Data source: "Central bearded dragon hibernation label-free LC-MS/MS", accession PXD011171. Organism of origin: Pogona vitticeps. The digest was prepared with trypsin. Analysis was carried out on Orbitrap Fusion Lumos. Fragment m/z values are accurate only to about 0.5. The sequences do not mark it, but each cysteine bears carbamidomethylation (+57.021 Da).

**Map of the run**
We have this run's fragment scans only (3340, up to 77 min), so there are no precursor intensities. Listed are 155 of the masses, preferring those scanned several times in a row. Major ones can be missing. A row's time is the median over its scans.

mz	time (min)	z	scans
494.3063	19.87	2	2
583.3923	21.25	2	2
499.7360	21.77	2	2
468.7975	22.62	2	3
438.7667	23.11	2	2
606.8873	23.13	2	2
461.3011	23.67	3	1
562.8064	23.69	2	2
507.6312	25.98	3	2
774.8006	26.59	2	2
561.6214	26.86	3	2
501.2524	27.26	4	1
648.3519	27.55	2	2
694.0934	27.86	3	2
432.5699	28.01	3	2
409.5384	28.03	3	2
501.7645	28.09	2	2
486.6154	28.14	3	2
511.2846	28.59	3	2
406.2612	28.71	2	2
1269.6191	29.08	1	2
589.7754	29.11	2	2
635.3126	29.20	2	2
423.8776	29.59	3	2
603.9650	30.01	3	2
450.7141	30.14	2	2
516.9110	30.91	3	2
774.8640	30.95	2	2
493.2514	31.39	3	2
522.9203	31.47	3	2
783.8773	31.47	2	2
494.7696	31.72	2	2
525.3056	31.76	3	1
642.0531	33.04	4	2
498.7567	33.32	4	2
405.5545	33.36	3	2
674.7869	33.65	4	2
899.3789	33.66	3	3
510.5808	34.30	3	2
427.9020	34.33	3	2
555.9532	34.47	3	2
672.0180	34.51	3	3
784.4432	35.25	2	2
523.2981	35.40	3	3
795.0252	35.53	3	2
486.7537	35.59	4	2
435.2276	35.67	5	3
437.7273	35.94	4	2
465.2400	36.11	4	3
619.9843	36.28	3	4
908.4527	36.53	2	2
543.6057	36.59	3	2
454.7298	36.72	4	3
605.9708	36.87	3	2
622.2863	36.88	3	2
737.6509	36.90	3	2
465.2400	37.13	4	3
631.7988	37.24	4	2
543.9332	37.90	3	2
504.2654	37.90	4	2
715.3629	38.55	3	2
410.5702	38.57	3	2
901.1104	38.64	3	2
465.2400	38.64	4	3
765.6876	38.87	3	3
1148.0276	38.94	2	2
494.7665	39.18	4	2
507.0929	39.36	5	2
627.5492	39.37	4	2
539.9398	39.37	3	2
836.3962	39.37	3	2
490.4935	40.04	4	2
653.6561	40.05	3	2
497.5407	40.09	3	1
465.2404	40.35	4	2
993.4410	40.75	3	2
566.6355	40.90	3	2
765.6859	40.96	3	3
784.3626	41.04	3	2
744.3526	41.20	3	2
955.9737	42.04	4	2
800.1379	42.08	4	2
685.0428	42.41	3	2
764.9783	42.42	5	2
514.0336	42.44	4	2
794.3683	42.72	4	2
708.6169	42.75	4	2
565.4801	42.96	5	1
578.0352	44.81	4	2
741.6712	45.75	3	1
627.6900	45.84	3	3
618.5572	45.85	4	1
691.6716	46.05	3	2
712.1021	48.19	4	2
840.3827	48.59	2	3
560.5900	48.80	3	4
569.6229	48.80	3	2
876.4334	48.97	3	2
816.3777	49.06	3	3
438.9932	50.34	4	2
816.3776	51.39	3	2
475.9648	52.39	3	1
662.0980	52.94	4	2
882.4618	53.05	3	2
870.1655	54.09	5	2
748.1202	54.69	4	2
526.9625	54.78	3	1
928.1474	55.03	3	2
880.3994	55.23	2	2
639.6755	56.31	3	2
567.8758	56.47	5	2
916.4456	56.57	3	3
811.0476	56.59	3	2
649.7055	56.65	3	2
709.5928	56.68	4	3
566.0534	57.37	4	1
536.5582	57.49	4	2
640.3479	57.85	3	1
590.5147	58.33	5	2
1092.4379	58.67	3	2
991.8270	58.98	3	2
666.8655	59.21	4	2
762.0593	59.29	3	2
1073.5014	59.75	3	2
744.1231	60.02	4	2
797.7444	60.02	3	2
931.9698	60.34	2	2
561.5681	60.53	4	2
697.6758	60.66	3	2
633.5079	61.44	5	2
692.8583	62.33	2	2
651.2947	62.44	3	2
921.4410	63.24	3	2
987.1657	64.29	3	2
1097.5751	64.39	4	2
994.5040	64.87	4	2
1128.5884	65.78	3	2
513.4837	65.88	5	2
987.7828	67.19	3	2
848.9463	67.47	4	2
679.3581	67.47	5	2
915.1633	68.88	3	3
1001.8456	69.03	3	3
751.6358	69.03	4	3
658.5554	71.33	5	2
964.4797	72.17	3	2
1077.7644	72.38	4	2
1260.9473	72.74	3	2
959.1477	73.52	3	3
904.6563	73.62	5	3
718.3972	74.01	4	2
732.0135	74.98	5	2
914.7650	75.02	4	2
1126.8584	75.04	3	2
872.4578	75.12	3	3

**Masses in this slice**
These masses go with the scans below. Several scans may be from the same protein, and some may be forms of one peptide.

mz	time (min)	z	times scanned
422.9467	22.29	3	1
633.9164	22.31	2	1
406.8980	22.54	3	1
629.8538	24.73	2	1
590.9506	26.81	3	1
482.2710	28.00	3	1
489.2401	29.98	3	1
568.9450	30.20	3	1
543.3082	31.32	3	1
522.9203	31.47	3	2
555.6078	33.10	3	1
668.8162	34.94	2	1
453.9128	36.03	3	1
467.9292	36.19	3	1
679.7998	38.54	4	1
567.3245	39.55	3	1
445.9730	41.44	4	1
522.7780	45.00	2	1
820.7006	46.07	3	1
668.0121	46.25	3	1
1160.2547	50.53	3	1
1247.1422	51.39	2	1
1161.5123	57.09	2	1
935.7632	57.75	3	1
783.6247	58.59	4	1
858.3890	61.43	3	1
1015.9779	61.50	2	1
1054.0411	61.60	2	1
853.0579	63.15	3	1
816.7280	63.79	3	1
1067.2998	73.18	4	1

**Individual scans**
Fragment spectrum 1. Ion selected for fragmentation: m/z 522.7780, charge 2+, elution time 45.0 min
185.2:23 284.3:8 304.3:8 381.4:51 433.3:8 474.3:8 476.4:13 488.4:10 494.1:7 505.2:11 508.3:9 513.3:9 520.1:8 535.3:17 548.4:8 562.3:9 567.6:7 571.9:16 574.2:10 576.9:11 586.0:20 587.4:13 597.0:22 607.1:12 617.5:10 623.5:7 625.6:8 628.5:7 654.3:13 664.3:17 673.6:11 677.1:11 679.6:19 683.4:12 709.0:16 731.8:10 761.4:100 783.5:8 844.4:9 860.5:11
Match: LAVPEAAMSR (prob. 0.99)
Ion assignments: 761.4 (y7); 381.4 (y7(2+) or b4); 185.2 (b2); 664.3 (y6); 535.3 (y5); 860.5 (y8); 783.5 (b8); 284.3 (b3)

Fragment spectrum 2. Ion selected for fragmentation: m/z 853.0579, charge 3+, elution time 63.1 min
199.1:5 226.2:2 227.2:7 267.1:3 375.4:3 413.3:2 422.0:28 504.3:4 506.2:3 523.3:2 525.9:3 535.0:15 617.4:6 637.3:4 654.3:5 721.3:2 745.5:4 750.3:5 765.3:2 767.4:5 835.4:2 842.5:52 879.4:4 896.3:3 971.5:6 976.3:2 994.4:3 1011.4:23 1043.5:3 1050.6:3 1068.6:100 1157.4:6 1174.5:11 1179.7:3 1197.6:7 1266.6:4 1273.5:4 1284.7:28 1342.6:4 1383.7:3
Match: MYGGNMLEDYVSEPEPQLETVR (prob. 0.99)
Ion assignments: 1068.6 (y9); 842.5 (y7); 422.0 (y7(2+)); 1284.7 (y11); 1011.4 (b9); 535.0 (y9(2+)); 1174.5 (b10); 1197.6 (y10); 617.4 (y5); 1157.4 (b10-NH3); 971.5 (y8); 654.3 (b6); 750.3 (b7-NH3); 767.4 (b7); 1342.6 (b12-H2O); 504.3 (y4); 879.4 (b8-NH3); 1273.5 (b11); 1266.6 (y11-H2O); 745.5 (y6); 896.3 (b8); 994.4 (b9-NH3); 375.4 (y3); 1050.6 (y9-H2O); 267.1 (a2); 1383.7 (y12); 506.2 (b5-NH3); 1179.7 (y10-H2O); 523.3 (b5)

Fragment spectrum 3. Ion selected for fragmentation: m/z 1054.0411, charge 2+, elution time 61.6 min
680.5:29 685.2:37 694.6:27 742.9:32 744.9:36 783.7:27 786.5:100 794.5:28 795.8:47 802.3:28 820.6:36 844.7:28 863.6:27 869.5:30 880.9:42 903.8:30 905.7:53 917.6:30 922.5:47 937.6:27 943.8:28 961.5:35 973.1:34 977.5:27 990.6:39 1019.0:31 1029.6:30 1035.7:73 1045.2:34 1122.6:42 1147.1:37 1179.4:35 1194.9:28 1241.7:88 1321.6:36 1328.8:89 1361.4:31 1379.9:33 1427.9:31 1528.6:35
Match: STGADFTVSPNLMPIKQIST (prob. 0.90)
Ion assignments: 786.5 (y7); 1328.8 (y12); 1241.7 (y11); 1321.6 (b13); 1045.2 (precursor-H2O(2+)); 1427.9 (y13); 917.6 (y8); 680.5 (b7)

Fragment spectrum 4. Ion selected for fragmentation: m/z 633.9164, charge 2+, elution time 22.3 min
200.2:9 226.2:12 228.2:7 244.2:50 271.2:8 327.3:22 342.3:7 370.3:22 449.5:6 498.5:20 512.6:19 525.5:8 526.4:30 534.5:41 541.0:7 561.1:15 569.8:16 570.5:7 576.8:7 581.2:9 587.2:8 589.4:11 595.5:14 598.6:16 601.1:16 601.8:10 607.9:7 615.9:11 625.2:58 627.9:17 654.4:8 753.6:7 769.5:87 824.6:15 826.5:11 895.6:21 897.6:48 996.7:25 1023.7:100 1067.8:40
Match: AKAVKPKTAKPK (prob. 0.99)
Ion assignments: 1023.7 (b10); 769.5 (y7); 625.2 (precursor-H2O(2+)); 244.2 (y2); 897.6 (y8); 534.5 (y10(2+)); 1067.8 (y10); 526.4 (y5-H2O); 996.7 (y9); 370.3 (b4); 895.6 (b9); 498.5 (b5); 512.6 (b10(2+)); 598.6 (y11(2+)); 561.1 (b11(2+)); 824.6 (b8); 595.5 (b6); 226.2 (y2-H2O); 200.2 (b2); 525.5 (y10-H2O(2+)); 654.4 (y6-H2O); 271.2 (b3); 342.3 (a4); 449.5 (y8(2+))

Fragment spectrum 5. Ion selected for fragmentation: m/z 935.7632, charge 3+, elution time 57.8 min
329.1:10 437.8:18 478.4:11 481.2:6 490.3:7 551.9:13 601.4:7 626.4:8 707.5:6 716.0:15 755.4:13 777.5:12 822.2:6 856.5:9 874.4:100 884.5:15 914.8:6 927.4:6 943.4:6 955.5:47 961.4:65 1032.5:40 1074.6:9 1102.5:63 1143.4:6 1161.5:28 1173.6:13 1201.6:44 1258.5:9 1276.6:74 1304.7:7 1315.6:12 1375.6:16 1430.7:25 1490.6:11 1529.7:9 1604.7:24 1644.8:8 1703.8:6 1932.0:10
Match: VNNRAAEEAFVNDVDEASPGTEWER (prob. 0.99)
Ion assignments: 874.4 (y7); 1276.6 (y11); 961.4 (y8); 1102.5 (b10); 955.5 (b9); 1201.6 (b11); 1032.5 (y9); 1161.5 (y10); 1430.7 (b13); 1604.7 (y14); 437.8 (y7(2+)); 1375.6 (y12); 884.5 (b8); 716.0 (b13(2+)); 755.4 (b7); 551.9 (b10(2+)); 1173.6 (a11); 777.5 (y6); 1315.6 (b12); 1490.6 (y13); 478.4 (b9(2+)); 1932.0 (b18); 1258.5 (y11-H2O); 1529.7 (b14); 856.5 (a8 or y7-H2O); 1074.6 (a10); 1644.8 (b15); 626.4 (b6); 490.3 (y3); 1143.4 (y10-H2O); 927.4 (a9); 1703.8 (y15); 943.4 (y8-H2O); 481.2 (y8(2+))

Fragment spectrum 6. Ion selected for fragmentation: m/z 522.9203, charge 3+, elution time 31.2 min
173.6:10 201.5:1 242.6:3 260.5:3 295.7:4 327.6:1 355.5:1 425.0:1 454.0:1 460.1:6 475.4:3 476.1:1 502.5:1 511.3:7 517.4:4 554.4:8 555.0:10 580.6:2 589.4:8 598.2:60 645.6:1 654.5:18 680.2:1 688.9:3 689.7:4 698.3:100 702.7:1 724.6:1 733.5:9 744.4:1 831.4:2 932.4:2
Match: TASLSSATSGDGNRSR (prob. 0.99)
Ion assignments: 698.3 (y14(2+)); 598.2 (y12(2+)); 654.5 (y13(2+)); 173.6 (b2); 733.5 (y15(2+)); 589.4 (y5); 554.4 (y11(2+)); 517.4 (precursor-H2O(3+)); 260.5 (b3); 475.4 (y9(2+))

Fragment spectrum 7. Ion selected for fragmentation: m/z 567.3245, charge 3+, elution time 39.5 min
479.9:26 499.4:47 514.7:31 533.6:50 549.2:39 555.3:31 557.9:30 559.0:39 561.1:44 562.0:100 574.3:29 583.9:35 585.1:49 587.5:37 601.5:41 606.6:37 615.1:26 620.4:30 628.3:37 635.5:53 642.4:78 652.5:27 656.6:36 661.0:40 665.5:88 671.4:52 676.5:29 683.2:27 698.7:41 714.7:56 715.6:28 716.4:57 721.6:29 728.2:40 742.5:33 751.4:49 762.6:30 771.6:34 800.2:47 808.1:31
Match: TGLVKGGENKEVELVK (prob. 0.99)
Ion assignments: 665.5 (y12(2+)); 716.4 (y6); 671.4 (b13(2+)); 800.2 (y15(2+)); 499.4 (b5); 601.5 (y11(2+)); 728.2 (b14(2+)); 587.5 (y5); 771.6 (y14(2+)); 742.5 (b8); 762.6 (y14-H2O(2+)); 479.9 (y8(2+))

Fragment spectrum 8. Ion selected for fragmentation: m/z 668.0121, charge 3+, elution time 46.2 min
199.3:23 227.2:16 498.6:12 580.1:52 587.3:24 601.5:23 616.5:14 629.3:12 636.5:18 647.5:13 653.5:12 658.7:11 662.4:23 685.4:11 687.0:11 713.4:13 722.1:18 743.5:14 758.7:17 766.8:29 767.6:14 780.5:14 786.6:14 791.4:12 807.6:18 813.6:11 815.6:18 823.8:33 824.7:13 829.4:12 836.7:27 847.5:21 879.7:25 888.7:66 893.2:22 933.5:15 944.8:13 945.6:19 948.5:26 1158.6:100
Match: ILENCTLPITGKNCVNR (prob. 0.99)
Ion assignments: 1158.6 (y10); 888.7 (y15(2+)); 580.1 (y10(2+)); 823.8 (y14(2+)); 948.5 (y8); 199.3 (a2); 847.5 (y7); 636.5 (y11(2+)); 227.2 (b2); 713.4 (b6-H2O); 829.4 (y7-H2O); 687.0 (y12(2+))

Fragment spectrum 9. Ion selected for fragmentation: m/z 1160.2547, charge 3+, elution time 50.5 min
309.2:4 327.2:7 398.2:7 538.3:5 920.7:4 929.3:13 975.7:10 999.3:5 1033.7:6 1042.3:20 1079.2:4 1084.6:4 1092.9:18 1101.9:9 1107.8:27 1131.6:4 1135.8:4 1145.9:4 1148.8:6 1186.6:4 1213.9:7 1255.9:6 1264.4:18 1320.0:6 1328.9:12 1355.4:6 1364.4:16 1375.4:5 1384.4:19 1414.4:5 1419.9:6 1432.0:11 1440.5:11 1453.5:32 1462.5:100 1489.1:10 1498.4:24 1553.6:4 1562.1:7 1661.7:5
Match: SAPTQAPVAETIETPEPVQSGMVYRPPGAREGR (prob. 0.90)
Ion assignments: 1462.5 (y27(2+)); 1453.5 (y27-H2O(2+)); 1107.8 (y31(3+)); 1042.3 (y19(2+)); 1092.9 (y20(2+)); 1264.4 (y23(2+)); 1364.4 (y25(2+)); 929.3 (y17(2+)); 1328.9 (y24(2+)); 1489.1 (y28-H2O(2+) or y28-NH3(2+)); 1213.9 (y22(2+)); 327.2 (b7(2+)); 1562.1 (y29(2+)); 538.3 (b6-H2O); 1131.6 (y32(3+))

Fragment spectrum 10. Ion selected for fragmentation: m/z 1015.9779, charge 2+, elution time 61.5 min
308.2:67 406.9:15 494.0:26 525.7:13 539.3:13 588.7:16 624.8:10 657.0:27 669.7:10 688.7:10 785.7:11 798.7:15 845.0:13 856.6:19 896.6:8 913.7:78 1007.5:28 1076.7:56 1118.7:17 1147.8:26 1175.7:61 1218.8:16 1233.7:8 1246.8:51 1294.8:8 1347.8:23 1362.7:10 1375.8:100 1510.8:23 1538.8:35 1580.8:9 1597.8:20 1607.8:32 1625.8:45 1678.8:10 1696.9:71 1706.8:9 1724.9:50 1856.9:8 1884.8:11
Match: NLDRAVEDYVAEYSVCK (prob. 0.99)
Ion assignments: 1375.8 (b12); 913.7 (b8); 1175.7 (b10); 1076.7 (b9); 1246.8 (b11); 1724.9 (b15); 1625.8 (b14); 1538.8 (b13); 1607.8 (b14-H2O); 1147.8 (a10); 1347.8 (a12); 1510.8 (a13); 1597.8 (a14); 856.6 (y7); 1118.7 (y9); 588.7 (b10(2+)); 1218.8 (a11); 798.7 (b7); 845.0 (y14(2+)); 785.7 (y6); 688.7 (b12(2+)); 1362.7 (y11); 1706.8 (b15-H2O); 1233.7 (y10); 896.6 (b8-NH3); 1856.9 (a16)

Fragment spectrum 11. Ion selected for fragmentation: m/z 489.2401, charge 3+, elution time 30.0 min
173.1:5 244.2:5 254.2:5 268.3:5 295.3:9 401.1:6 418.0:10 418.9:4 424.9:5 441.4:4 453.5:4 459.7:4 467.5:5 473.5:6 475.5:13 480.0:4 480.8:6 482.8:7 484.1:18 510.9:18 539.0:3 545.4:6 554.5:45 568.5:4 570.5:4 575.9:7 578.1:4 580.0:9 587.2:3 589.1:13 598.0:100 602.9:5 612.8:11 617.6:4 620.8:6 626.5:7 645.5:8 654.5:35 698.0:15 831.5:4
Against scan 6, the neutral mass is about 101.04 Da lighter. Recurring here: scan 6's y9(2+), y11(2+), y12(2+), y13(2+) and y14(2+).
Match: ASLSSATSGDGNRSR (prob. 0.99)
Ion assignments: 598.0 (y12(2+)); 554.5 (y11(2+)); 654.5 (y13(2+)); 510.9 (y10(2+)); 698.0 (y14(2+)); 475.5 (y9(2+)); 589.1 (y12-H2O(2+) or y5); 418.0 (y3); 295.3 (y5(2+)); 645.5 (y13-H2O(2+)); 424.9 (y8(2+)); 602.9 (b13(2+)); 254.2 (b3-H2O)

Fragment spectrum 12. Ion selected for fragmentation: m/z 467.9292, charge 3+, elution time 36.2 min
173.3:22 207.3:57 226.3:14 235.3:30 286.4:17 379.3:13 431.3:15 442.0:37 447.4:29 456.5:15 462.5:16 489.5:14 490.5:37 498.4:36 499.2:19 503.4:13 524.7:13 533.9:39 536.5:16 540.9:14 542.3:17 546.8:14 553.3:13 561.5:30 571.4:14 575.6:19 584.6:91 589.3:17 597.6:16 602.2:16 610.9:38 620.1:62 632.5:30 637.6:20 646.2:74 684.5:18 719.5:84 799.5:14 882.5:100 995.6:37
Match: YATALYSAASKKK (prob. 0.99)
Ion assignments: 882.5 (y8); 584.6 (y11(2+)); 719.5 (y7); 620.1 (y12(2+)); 207.3 (a2); 533.9 (y10(2+)); 442.0 (y8(2+)); 490.5 (y4); 995.6 (y9); 498.4 (y9(2+)); 561.5 (y5); 235.3 (b2); 632.5 (y6); 575.6 (y11-H2O(2+)); 489.5 (y9-H2O(2+))

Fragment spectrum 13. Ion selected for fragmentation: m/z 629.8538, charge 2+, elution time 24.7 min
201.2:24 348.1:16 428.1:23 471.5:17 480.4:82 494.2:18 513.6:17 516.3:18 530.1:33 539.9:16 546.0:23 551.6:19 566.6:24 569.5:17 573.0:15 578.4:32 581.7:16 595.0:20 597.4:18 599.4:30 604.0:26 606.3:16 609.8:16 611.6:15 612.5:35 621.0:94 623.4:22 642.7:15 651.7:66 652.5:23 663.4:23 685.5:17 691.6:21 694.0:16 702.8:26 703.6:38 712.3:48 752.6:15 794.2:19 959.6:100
Match: EAVPAKTEAKSK (prob. 0.90)
Ion assignments: 959.6 (y9); 621.0 (precursor-H2O(2+)); 480.4 (y9(2+)); 530.1 (y10(2+)); 578.4 (b6-H2O); 201.2 (b2); 663.4 (y6)

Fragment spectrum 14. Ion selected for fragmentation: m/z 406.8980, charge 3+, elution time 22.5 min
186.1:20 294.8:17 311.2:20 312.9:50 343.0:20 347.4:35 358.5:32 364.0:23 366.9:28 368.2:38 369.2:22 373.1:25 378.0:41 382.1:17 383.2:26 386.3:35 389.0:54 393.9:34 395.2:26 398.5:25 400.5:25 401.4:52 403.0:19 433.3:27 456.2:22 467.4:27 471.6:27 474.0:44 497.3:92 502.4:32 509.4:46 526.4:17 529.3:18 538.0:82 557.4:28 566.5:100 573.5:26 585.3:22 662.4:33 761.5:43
Match: SGGAGKVTKSAQK (prob. 0.99)
Ion assignments: 566.5 (y12(2+)); 538.0 (y11(2+)); 509.4 (y10(2+)); 474.0 (y9(2+)); 761.5 (y7); 378.0 (y12(3+)); 393.9 (b9(2+)); 662.4 (y6); 358.5 (b12(3+)); 557.4 (b7 or y12-H2O(2+)); 433.3 (y4)

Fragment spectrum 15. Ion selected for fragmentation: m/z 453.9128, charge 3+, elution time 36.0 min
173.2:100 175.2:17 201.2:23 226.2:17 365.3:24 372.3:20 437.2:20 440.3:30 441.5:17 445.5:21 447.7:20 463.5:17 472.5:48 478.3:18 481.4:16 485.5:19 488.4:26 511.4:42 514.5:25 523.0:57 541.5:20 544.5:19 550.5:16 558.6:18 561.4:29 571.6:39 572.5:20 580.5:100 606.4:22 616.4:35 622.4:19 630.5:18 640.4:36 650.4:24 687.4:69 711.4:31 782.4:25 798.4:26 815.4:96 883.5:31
Match: TVDTKQAQELAR (prob. 0.99)
Ion assignments: 173.2 (a2); 580.5 (y10(2+)); 815.4 (y7); 687.4 (y6); 523.0 (y9(2+)); 472.5 (y8(2+)); 616.4 (y5); 488.4 (y4); 798.4 (y7-NH3); 201.2 (b2); 175.2 (y1); 463.5 (y8-H2O(2+))

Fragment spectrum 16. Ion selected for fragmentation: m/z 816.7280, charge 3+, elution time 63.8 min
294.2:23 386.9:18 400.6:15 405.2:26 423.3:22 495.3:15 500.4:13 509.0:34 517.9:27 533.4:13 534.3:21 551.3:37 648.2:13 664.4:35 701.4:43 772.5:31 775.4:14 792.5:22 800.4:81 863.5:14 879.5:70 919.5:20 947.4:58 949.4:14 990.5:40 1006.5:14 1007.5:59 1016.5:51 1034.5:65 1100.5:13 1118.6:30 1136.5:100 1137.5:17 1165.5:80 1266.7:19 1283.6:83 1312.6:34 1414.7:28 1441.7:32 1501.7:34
Match: AQRGSSNVFSMFEQSQIQEFK (prob. 0.99)
Ion assignments: 1136.5 (y9); 1283.6 (y10); 800.4 (b8); 1165.5 (b11); 879.5 (y7); 1034.5 (b10); 1007.5 (y8); 947.4 (b9); 1016.5 (b10-H2O); 701.4 (b7); 990.5 (y8-NH3); 551.3 (y4); 664.4 (y5); 1312.6 (b12); 1501.7 (y12); 509.0 (b10-H2O(2+)); 1441.7 (b13); 772.5 (a8); 1118.6 (y9-H2O); 1414.7 (y11); 517.9 (b10(2+)); 405.2 (y3-H2O); 294.2 (y2); 792.5 (y6); 423.3 (y3); 534.3 (y4-NH3); 919.5 (a9); 1266.7 (y10-NH3); 1137.5 (y9+i); 400.6 (b8(2+)); 775.4 (y6-NH3); 1006.5 (a10); 949.4 (b17(2+)); 500.4 (b5)

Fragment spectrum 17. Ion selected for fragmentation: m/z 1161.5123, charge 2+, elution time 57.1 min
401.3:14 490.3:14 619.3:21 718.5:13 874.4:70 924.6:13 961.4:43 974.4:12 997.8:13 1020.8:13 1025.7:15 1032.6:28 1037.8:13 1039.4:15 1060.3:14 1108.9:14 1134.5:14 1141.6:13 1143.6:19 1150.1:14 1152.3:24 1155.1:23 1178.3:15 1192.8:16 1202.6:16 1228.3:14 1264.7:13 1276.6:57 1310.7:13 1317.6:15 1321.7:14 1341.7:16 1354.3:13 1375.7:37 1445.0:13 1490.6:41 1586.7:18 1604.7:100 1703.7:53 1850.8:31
Relative to scan 5, this peptide measures about 483.26 Da lighter. The peaks in common include that scan's y7, y8, y9, y11, y12, y13, y14 and y15. Moved by the same mass: scan 5's b8 to 401.3 (b4 here), b11 to 718.5 (b7 here).
Match: AAEEAFVNDVDEASPGTEWER (prob. 0.99)
Ion assignments: 1604.7 (y14); 874.4 (y7); 1276.6 (y11); 1703.7 (y15); 961.4 (y8); 1490.6 (y13); 1375.7 (y12); 1850.8 (y16); 1032.6 (y9); 1152.3 (precursor-H2O(2+)); 619.3 (y4 or b6); 1143.6 (b11-H2O or y10-H2O); 1586.7 (y14-H2O); 401.3 (b4); 490.3 (y3); 718.5 (b7)

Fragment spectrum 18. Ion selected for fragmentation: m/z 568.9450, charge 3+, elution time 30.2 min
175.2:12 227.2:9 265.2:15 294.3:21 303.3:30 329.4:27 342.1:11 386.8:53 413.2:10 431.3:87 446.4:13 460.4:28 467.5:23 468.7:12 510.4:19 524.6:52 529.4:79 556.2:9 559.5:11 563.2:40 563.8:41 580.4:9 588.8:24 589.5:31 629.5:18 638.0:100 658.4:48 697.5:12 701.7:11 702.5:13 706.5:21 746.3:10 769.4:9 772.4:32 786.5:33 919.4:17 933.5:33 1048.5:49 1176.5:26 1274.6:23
Match: RHHPEDFQEPEKR (prob. 0.99)
Ion assignments: 638.0 (y10(2+)); 431.3 (b3); 529.4 (y4); 386.8 (b6(2+)); 524.6 (b8(2+) or y8(2+)); 1048.5 (y8); 658.4 (y5); 563.2 (precursor-H2O(3+)); 933.5 (y7); 786.5 (y6); 772.4 (b6); 589.5 (y9(2+)); 303.3 (y2); 460.4 (b7(2+)); 329.4 (b5(2+)); 1176.5 (b9); 588.8 (b9(2+)); 467.5 (y7(2+)); 1274.6 (y10); 706.5 (y11(2+)); 294.3 (b2); 510.4 (b4-H2O); 919.4 (b7); 175.2 (y1); 697.5 (y11-H2O(2+)); 701.7 (b11(2+)); 413.2 (b3-H2O); 769.4 (y6-NH3)

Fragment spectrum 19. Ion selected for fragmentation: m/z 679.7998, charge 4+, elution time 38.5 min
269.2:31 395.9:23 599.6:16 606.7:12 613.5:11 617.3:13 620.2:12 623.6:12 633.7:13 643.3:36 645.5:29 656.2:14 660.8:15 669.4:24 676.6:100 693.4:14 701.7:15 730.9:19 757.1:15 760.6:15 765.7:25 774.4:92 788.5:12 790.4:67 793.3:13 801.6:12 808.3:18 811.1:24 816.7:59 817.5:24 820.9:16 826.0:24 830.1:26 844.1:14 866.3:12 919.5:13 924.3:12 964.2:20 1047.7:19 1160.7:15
Match: MHKPESCSDGRVEHFEPYMSHR (prob. 0.99)
Ion assignments: 774.4 (y19(3+)); 790.4 (y6); 816.7 (y20(3+) or b14-H2O(2+)); 643.3 (b11(2+)); 269.2 (b2); 826.0 (b14(2+)); 395.9 (y6(2+)); 964.2 (b16(2+)); 1047.7 (y17(2+)); 1160.7 (y19(2+)); 919.5 (y7); 924.3 (y15(2+))

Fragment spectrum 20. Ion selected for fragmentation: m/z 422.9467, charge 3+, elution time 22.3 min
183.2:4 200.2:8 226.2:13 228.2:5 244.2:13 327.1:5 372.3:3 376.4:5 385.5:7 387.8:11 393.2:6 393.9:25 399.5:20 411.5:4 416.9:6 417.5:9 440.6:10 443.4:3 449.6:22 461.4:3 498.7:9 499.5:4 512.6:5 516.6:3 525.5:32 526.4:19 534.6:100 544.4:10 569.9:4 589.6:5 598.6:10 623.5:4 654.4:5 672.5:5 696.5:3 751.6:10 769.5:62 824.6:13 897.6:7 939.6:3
The same neutral mass as scan 4, at another charge and at about the same time. The peaks in common include scan 4's b8, b10(2+), y2, y7, y8, y8(2+), y10(2+) and y11(2+).
Match: AKAVKPKTAKPK (prob. 0.99)
Ion assignments: 534.6 (y10(2+)); 769.5 (y7); 525.5 (y10-H2O(2+)); 449.6 (y8(2+)); 399.5 (y11(3+)); 244.2 (y2); 824.6 (b8); 226.2 (y2-H2O); 598.6 (y11(2+)); 544.4 (y5); 498.7 (y9(2+)); 200.2 (b2); 385.5 (y7(2+)); 897.6 (y8); 512.6 (b10(2+)); 672.5 (y6); 589.6 (y11-H2O(2+)); 376.4 (y7-H2O(2+)); 654.4 (y6-H2O); 183.2 (b2-NH3); 372.3 (y3); 443.4 (y4)

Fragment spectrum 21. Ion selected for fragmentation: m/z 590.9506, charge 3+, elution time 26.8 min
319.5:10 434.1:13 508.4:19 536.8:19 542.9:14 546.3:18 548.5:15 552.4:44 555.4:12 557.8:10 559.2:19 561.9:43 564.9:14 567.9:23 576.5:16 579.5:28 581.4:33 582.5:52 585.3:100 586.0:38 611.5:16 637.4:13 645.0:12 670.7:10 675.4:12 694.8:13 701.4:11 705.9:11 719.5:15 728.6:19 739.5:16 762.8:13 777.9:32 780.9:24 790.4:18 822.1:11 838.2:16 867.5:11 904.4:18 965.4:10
Match: TRHLETENDEENRK (prob. 0.90)
Ion assignments: 585.3 (precursor-H2O(3+)); 567.9 (y9(2+)); 508.4 (b4); 904.4 (y7); 790.4 (y6); 546.3 (y4); 637.4 (b5); 434.1 (b7(2+)); 675.4 (y5); 867.5 (b7); 319.5 (b5(2+))

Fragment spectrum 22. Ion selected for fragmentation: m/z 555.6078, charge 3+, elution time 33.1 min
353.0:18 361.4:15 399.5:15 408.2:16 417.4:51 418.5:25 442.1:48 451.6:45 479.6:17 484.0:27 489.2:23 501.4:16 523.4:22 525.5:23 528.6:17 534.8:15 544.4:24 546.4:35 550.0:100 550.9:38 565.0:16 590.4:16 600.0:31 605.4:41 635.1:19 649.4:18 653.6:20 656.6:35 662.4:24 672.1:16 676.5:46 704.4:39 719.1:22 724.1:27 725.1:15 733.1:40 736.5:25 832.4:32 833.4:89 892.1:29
Match: TARNFNQPMCKAAR (prob. 0.90)
Ion assignments: 550.0 (precursor-H2O(3+)); 833.4 (y7); 417.4 (y7(2+)); 605.4 (y5); 704.4 (b6); 832.4 (b7); 736.5 (y6); 353.0 (b6(2+)); 590.4 (b5)

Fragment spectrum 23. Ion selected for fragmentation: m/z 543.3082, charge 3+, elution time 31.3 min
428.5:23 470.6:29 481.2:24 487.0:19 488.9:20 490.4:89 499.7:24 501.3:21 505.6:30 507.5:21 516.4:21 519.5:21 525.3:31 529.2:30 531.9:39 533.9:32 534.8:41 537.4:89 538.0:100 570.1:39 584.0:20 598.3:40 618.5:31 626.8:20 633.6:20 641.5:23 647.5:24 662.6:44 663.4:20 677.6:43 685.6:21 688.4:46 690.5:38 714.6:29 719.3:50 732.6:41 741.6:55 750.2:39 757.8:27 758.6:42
Match: LSLRKPEDAQSKQK (prob. 0.98)
Ion assignments: 490.4 (y4); 741.6 (b13(2+)); 570.1 (b10(2+)); 618.5 (y5); 470.6 (b8(2+) or b4); 714.6 (y12(2+))

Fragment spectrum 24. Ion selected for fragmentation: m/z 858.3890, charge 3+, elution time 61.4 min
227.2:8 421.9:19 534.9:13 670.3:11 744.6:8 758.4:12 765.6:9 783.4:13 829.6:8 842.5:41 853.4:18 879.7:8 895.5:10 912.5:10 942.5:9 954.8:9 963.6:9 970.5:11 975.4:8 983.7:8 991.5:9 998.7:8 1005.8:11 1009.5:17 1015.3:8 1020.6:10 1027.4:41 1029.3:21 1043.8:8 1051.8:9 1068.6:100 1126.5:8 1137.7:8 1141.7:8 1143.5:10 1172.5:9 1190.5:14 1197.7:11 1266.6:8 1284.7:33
Relative to scan 2, the neutral mass is about 15.99 Da heavier. Shared peaks include that scan's y7, y7(2+), y9, y9(2+), y10 and y11. Moved by the same mass: that scan's b6 to 670.3, b7 to 783.4, b8 to 912.5, b9 to 1027.4, b10 to 1190.5.
Match: M(+15.99)YGGNMLEDYVSEPEPQLETVR (prob. 0.60); else MYGGNM(+15.99)LEDYVSEPEPQLETVR (prob. 0.30)
Positional isomers that this scan does not fully resolve.
Ion assignments (best match): 1068.6 (y9); 842.5 (y7); 1027.4 (b9); 1284.7 (y11); 421.9 (y7(2+)); 1190.5 (b10); 534.9 (y9(2+)); 783.4 (b7); 1197.7 (y10); 670.3 (b6); 912.5 (b8); 1172.5 (b10-H2O); 1141.7 (b20-H2O(2+))

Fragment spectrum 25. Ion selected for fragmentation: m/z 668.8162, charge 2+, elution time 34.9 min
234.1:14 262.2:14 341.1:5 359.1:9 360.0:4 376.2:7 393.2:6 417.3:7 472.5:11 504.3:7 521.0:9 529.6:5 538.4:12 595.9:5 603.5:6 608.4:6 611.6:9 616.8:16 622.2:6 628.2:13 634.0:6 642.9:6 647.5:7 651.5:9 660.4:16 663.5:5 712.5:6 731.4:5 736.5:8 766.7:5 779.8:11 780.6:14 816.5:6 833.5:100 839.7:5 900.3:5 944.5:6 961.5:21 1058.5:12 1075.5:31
Relative to scan 22, this peptide measures about 328.18 Da lighter. Recurring here: that scan's y6, y7 and y7(2+). Moved by the same mass: scan 22's b5 to 262.2 (b2 here), b6 to 376.2 (b3 here), b7 to 504.3 (b4 here).
Match: NFNQPMCKAAR (prob. 0.99)
Ion assignments: 833.5 (y7); 1075.5 (y9); 961.5 (y8); 262.2 (b2); 234.1 (a2); 1058.5 (y9-NH3); 538.4 (y9(2+)); 359.1 (b3-NH3); 736.5 (y6); 504.3 (b4); 417.3 (y7(2+)); 376.2 (b3); 944.5 (y8-NH3); 816.5 (y7-NH3)

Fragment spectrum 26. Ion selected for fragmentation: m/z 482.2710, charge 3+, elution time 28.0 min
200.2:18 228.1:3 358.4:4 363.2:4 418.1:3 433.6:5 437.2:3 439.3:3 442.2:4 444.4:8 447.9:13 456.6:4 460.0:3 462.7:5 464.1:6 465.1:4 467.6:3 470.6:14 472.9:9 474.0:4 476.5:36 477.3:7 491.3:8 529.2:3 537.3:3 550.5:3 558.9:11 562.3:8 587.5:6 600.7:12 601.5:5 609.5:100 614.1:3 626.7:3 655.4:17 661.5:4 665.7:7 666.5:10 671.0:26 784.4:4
Match: NITQRGNVAKTSR (prob. 0.99)
Ion assignments: 609.5 (y11(2+)); 476.5 (precursor-H2O(3+)); 200.2 (a2); 600.7 (y11-H2O(2+) or y11-NH3(2+)); 558.9 (y10(2+)); 562.3 (y5); 491.3 (y4); 661.5 (y6); 363.2 (y3); 784.4 (b7); 228.1 (b2)

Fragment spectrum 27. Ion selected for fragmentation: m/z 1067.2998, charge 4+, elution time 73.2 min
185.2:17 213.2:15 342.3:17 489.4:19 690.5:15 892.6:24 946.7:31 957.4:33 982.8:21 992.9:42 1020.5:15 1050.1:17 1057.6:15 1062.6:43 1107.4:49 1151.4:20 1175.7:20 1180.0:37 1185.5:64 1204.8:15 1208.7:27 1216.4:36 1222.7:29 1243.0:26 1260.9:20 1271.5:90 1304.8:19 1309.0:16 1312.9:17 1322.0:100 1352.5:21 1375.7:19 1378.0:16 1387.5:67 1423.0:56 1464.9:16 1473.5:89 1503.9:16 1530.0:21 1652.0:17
Match: no peptide assigned

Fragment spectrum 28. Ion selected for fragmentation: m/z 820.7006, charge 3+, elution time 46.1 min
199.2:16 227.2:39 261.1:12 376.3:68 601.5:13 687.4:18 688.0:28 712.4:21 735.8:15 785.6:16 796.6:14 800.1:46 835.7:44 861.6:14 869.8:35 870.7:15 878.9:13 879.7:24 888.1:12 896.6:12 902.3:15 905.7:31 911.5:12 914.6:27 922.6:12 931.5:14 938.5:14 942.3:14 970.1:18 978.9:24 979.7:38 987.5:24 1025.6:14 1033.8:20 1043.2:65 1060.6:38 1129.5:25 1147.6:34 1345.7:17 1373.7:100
Match: TNFHQRFESPEPQASAEQPEM (prob. 0.99)
Ion assignments: 1373.7 (b11); 376.3 (y3); 1043.2 (b18(2+)); 800.1 (b13(2+)); 835.7 (b14(2+)); 1060.6 (b8); 1147.6 (b9); 905.7 (b16-H2O(2+)); 914.6 (b16(2+)); 1129.5 (b9-H2O); 978.9 (b17(2+)); 687.4 (b11(2+) or y6-NH3); 970.1 (b17-H2O(2+)); 199.2 (b2-NH3); 735.8 (b12(2+)); 931.5 (b7); 878.9 (b15(2+)); 261.1 (y2-H2O)

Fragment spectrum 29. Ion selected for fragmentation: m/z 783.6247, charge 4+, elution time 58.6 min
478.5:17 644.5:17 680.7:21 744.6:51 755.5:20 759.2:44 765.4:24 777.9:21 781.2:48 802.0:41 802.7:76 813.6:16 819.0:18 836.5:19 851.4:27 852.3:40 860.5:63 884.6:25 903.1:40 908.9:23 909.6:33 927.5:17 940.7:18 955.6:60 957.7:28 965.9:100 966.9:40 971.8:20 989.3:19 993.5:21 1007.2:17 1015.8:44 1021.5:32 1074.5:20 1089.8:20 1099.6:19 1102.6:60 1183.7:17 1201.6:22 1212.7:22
Relative to scan 5, the neutral mass is about 326.20 Da heavier. The peaks in common include scan 5's b7, b8, b9, b9(2+), b10 and b11.
Match: VNNRAAEEAFVNDVDEASPGTEWERVAR (prob. 0.90)
Ion assignments: 965.9 (y17(2+)); 955.6 (b9); 1102.6 (b10); 744.6 (y13(2+)); 1015.8 (y18(2+)); 802.0 (y14(2+)); 851.4 (y15(2+)); 884.6 (b8); 765.4 (b14(2+)); 908.9 (y16(2+)); 1201.6 (b11); 755.5 (b7); 836.5 (y22(3+)); 644.5 (y11(2+) or y17(3+)); 1183.7 (b11-H2O or y10-NH3); 927.5 (y7-H2O or a9); 478.5 (b9(2+))

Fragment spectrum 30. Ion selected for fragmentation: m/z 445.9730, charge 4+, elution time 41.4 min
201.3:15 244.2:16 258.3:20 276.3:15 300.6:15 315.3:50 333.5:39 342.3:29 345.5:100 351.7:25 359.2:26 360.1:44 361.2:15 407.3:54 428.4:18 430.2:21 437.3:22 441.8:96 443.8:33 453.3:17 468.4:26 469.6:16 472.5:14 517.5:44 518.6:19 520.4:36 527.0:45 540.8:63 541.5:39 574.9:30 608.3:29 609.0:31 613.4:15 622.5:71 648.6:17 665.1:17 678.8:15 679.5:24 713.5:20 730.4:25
Match: EVKEFDGRHYIMEK (prob. 0.99)
Ion assignments: 345.5 (y8(3+)); 441.8 (precursor-H2O(4+)); 407.3 (y3); 517.5 (y8(2+)); 520.4 (y4); 574.9 (y9(2+)); 342.3 (y5(2+)); 730.4 (b6-H2O); 648.6 (y10(2+)); 276.3 (y2); 678.8 (b11-H2O(2+))

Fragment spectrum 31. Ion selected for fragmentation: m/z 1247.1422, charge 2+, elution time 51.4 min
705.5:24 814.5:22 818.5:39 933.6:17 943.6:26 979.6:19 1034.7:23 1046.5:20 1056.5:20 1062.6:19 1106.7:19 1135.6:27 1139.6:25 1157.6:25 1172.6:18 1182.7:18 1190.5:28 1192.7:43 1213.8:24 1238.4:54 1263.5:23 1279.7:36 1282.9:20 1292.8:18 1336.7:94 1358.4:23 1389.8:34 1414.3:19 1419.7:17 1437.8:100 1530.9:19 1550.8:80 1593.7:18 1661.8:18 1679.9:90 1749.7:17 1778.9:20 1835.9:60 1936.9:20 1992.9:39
Match: IKEEGTGVELTGSGTTDITQTLSR (prob. 0.99)
Ion assignments: 1437.8 (y14); 1336.7 (y13); 1679.9 (y16); 1550.8 (y15); 1835.9 (y18); 1238.4 (precursor-H2O(2+)); 1192.7 (y11); 818.5 (y7); 1279.7 (y12); 1190.5 (y23(2+)); 1135.6 (y10); 943.6 (b9); 1139.6 (b11-H2O); 1157.6 (b11); 705.5 (y6); 1034.7 (y9); 814.5 (b8); 1936.9 (y19); 1778.9 (y17); 1056.5 (b10); 1661.8 (y16-H2O); 933.6 (y8); 1419.7 (y14-H2O)

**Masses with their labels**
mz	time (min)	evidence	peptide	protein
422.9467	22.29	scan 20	AKAVKPKTAKPK	H1-4
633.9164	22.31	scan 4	AKAVKPKTAKPK	H1-4
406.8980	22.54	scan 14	SGGAGKVTKSAQK	EEF1A2
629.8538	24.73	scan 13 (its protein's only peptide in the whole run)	EAVPAKTEAKSK	RPL23A (rests on one peptide)
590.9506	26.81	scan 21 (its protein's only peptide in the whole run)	TRHLETENDEENRK	PALMD (rests on one peptide)
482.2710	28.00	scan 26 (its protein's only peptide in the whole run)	NITQRGNVAKTSR	SERP1 (rests on one peptide)
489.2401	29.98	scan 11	ASLSSATSGDGNRSR	NDRG2
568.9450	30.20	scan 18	RHHPEDFQEPEKR	NDUFC2
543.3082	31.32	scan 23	LSLRKPEDAQSKQK	OXCT1
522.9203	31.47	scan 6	TASLSSATSGDGNRSR	NDRG2
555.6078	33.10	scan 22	TARNFNQPMCKAAR	OXCT1
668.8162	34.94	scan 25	NFNQPMCKAAR	OXCT1
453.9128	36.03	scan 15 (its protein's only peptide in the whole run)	TVDTKQAQELAR	small monomeric GTPase (A0A6J0TJK8) (rests on one peptide)
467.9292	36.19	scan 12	YATALYSAASKKK	ATP5PO
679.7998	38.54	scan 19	MHKPESCSDGRVEHFEPYMSHR	Alpha-2-macroglobulin-like (A0ABM5FGL5)
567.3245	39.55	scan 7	TGLVKGGENKEVELVK	a variant or close relative of PKM
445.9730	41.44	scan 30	EVKEFDGRHYIMEK	OXCT1
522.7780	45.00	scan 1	LAVPEAAMSR	Alpha-2-macroglobulin-like (A0ABM5FGL5)
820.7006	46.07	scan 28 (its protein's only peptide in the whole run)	TNFHQRFESPEPQASAEQPEM	VPS26A (rests on one peptide)
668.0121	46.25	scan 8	ILENCTLPITGKNCVNR	OXCT1
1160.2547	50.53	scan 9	SAPTQAPVAETIETPEPVQSGMVYRPPGAREGR	CDV3
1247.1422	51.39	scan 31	IKEEGTGVELTGSGTTDITQTLSR	Alpha-2-macroglobulin-like (A0ABM5FGL5)
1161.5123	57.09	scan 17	AAEEAFVNDVDEASPGTEWER	CLTA
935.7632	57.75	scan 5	VNNRAAEEAFVNDVDEASPGTEWER	CLTA
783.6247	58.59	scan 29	VNNRAAEEAFVNDVDEASPGTEWERVAR	CLTA
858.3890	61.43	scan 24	M(+15.99)YGGNMLEDYVSEPEPQLETVR (site uncertain)	Alpha-2-macroglobulin-like (A0ABM5FGL5)
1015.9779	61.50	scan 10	NLDRAVEDYVAEYSVCK	Complement component C9 (A0ABM5FU52)
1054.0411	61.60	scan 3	STGADFTVSPNLMPIKQIST	OXCT1
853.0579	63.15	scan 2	MYGGNMLEDYVSEPEPQLETVR	Alpha-2-macroglobulin-like (A0ABM5FGL5)
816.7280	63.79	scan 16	AQRGSSNVFSMFEQSQIQEFK	MYL7
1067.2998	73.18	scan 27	unlabelled	-

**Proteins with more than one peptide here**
- Scans 1, 2, 19, 24 and 31: 4 peptides of Alpha-2-macroglobulin-like (LOC110091340, A0ABM5FGL5). These scans cover residues 333-356 and 692-745 of its 1504 residues.
- Scans 3, 8, 22, 23, 25 and 30: 6 peptides of Succinyl-CoA:3-ketoacid-coenzyme A transferase (OXCT1, A0A6J0SSC6). These scans cover residues 200-213, 238-251, 294-307, 464-480 and 513-532 of its 532 residues.
- Scans 5, 17 and 29: 3 peptides of Clathrin light chain (CLTA, A0A6J0TEV2). These scans cover residues 159-186 of its 218 residues.
- Scans 6 and 11: 2 peptides of Protein NDRG2 (NDRG2, A0A6J0UQN3). These scans cover residues 345-360 of its 384 residues.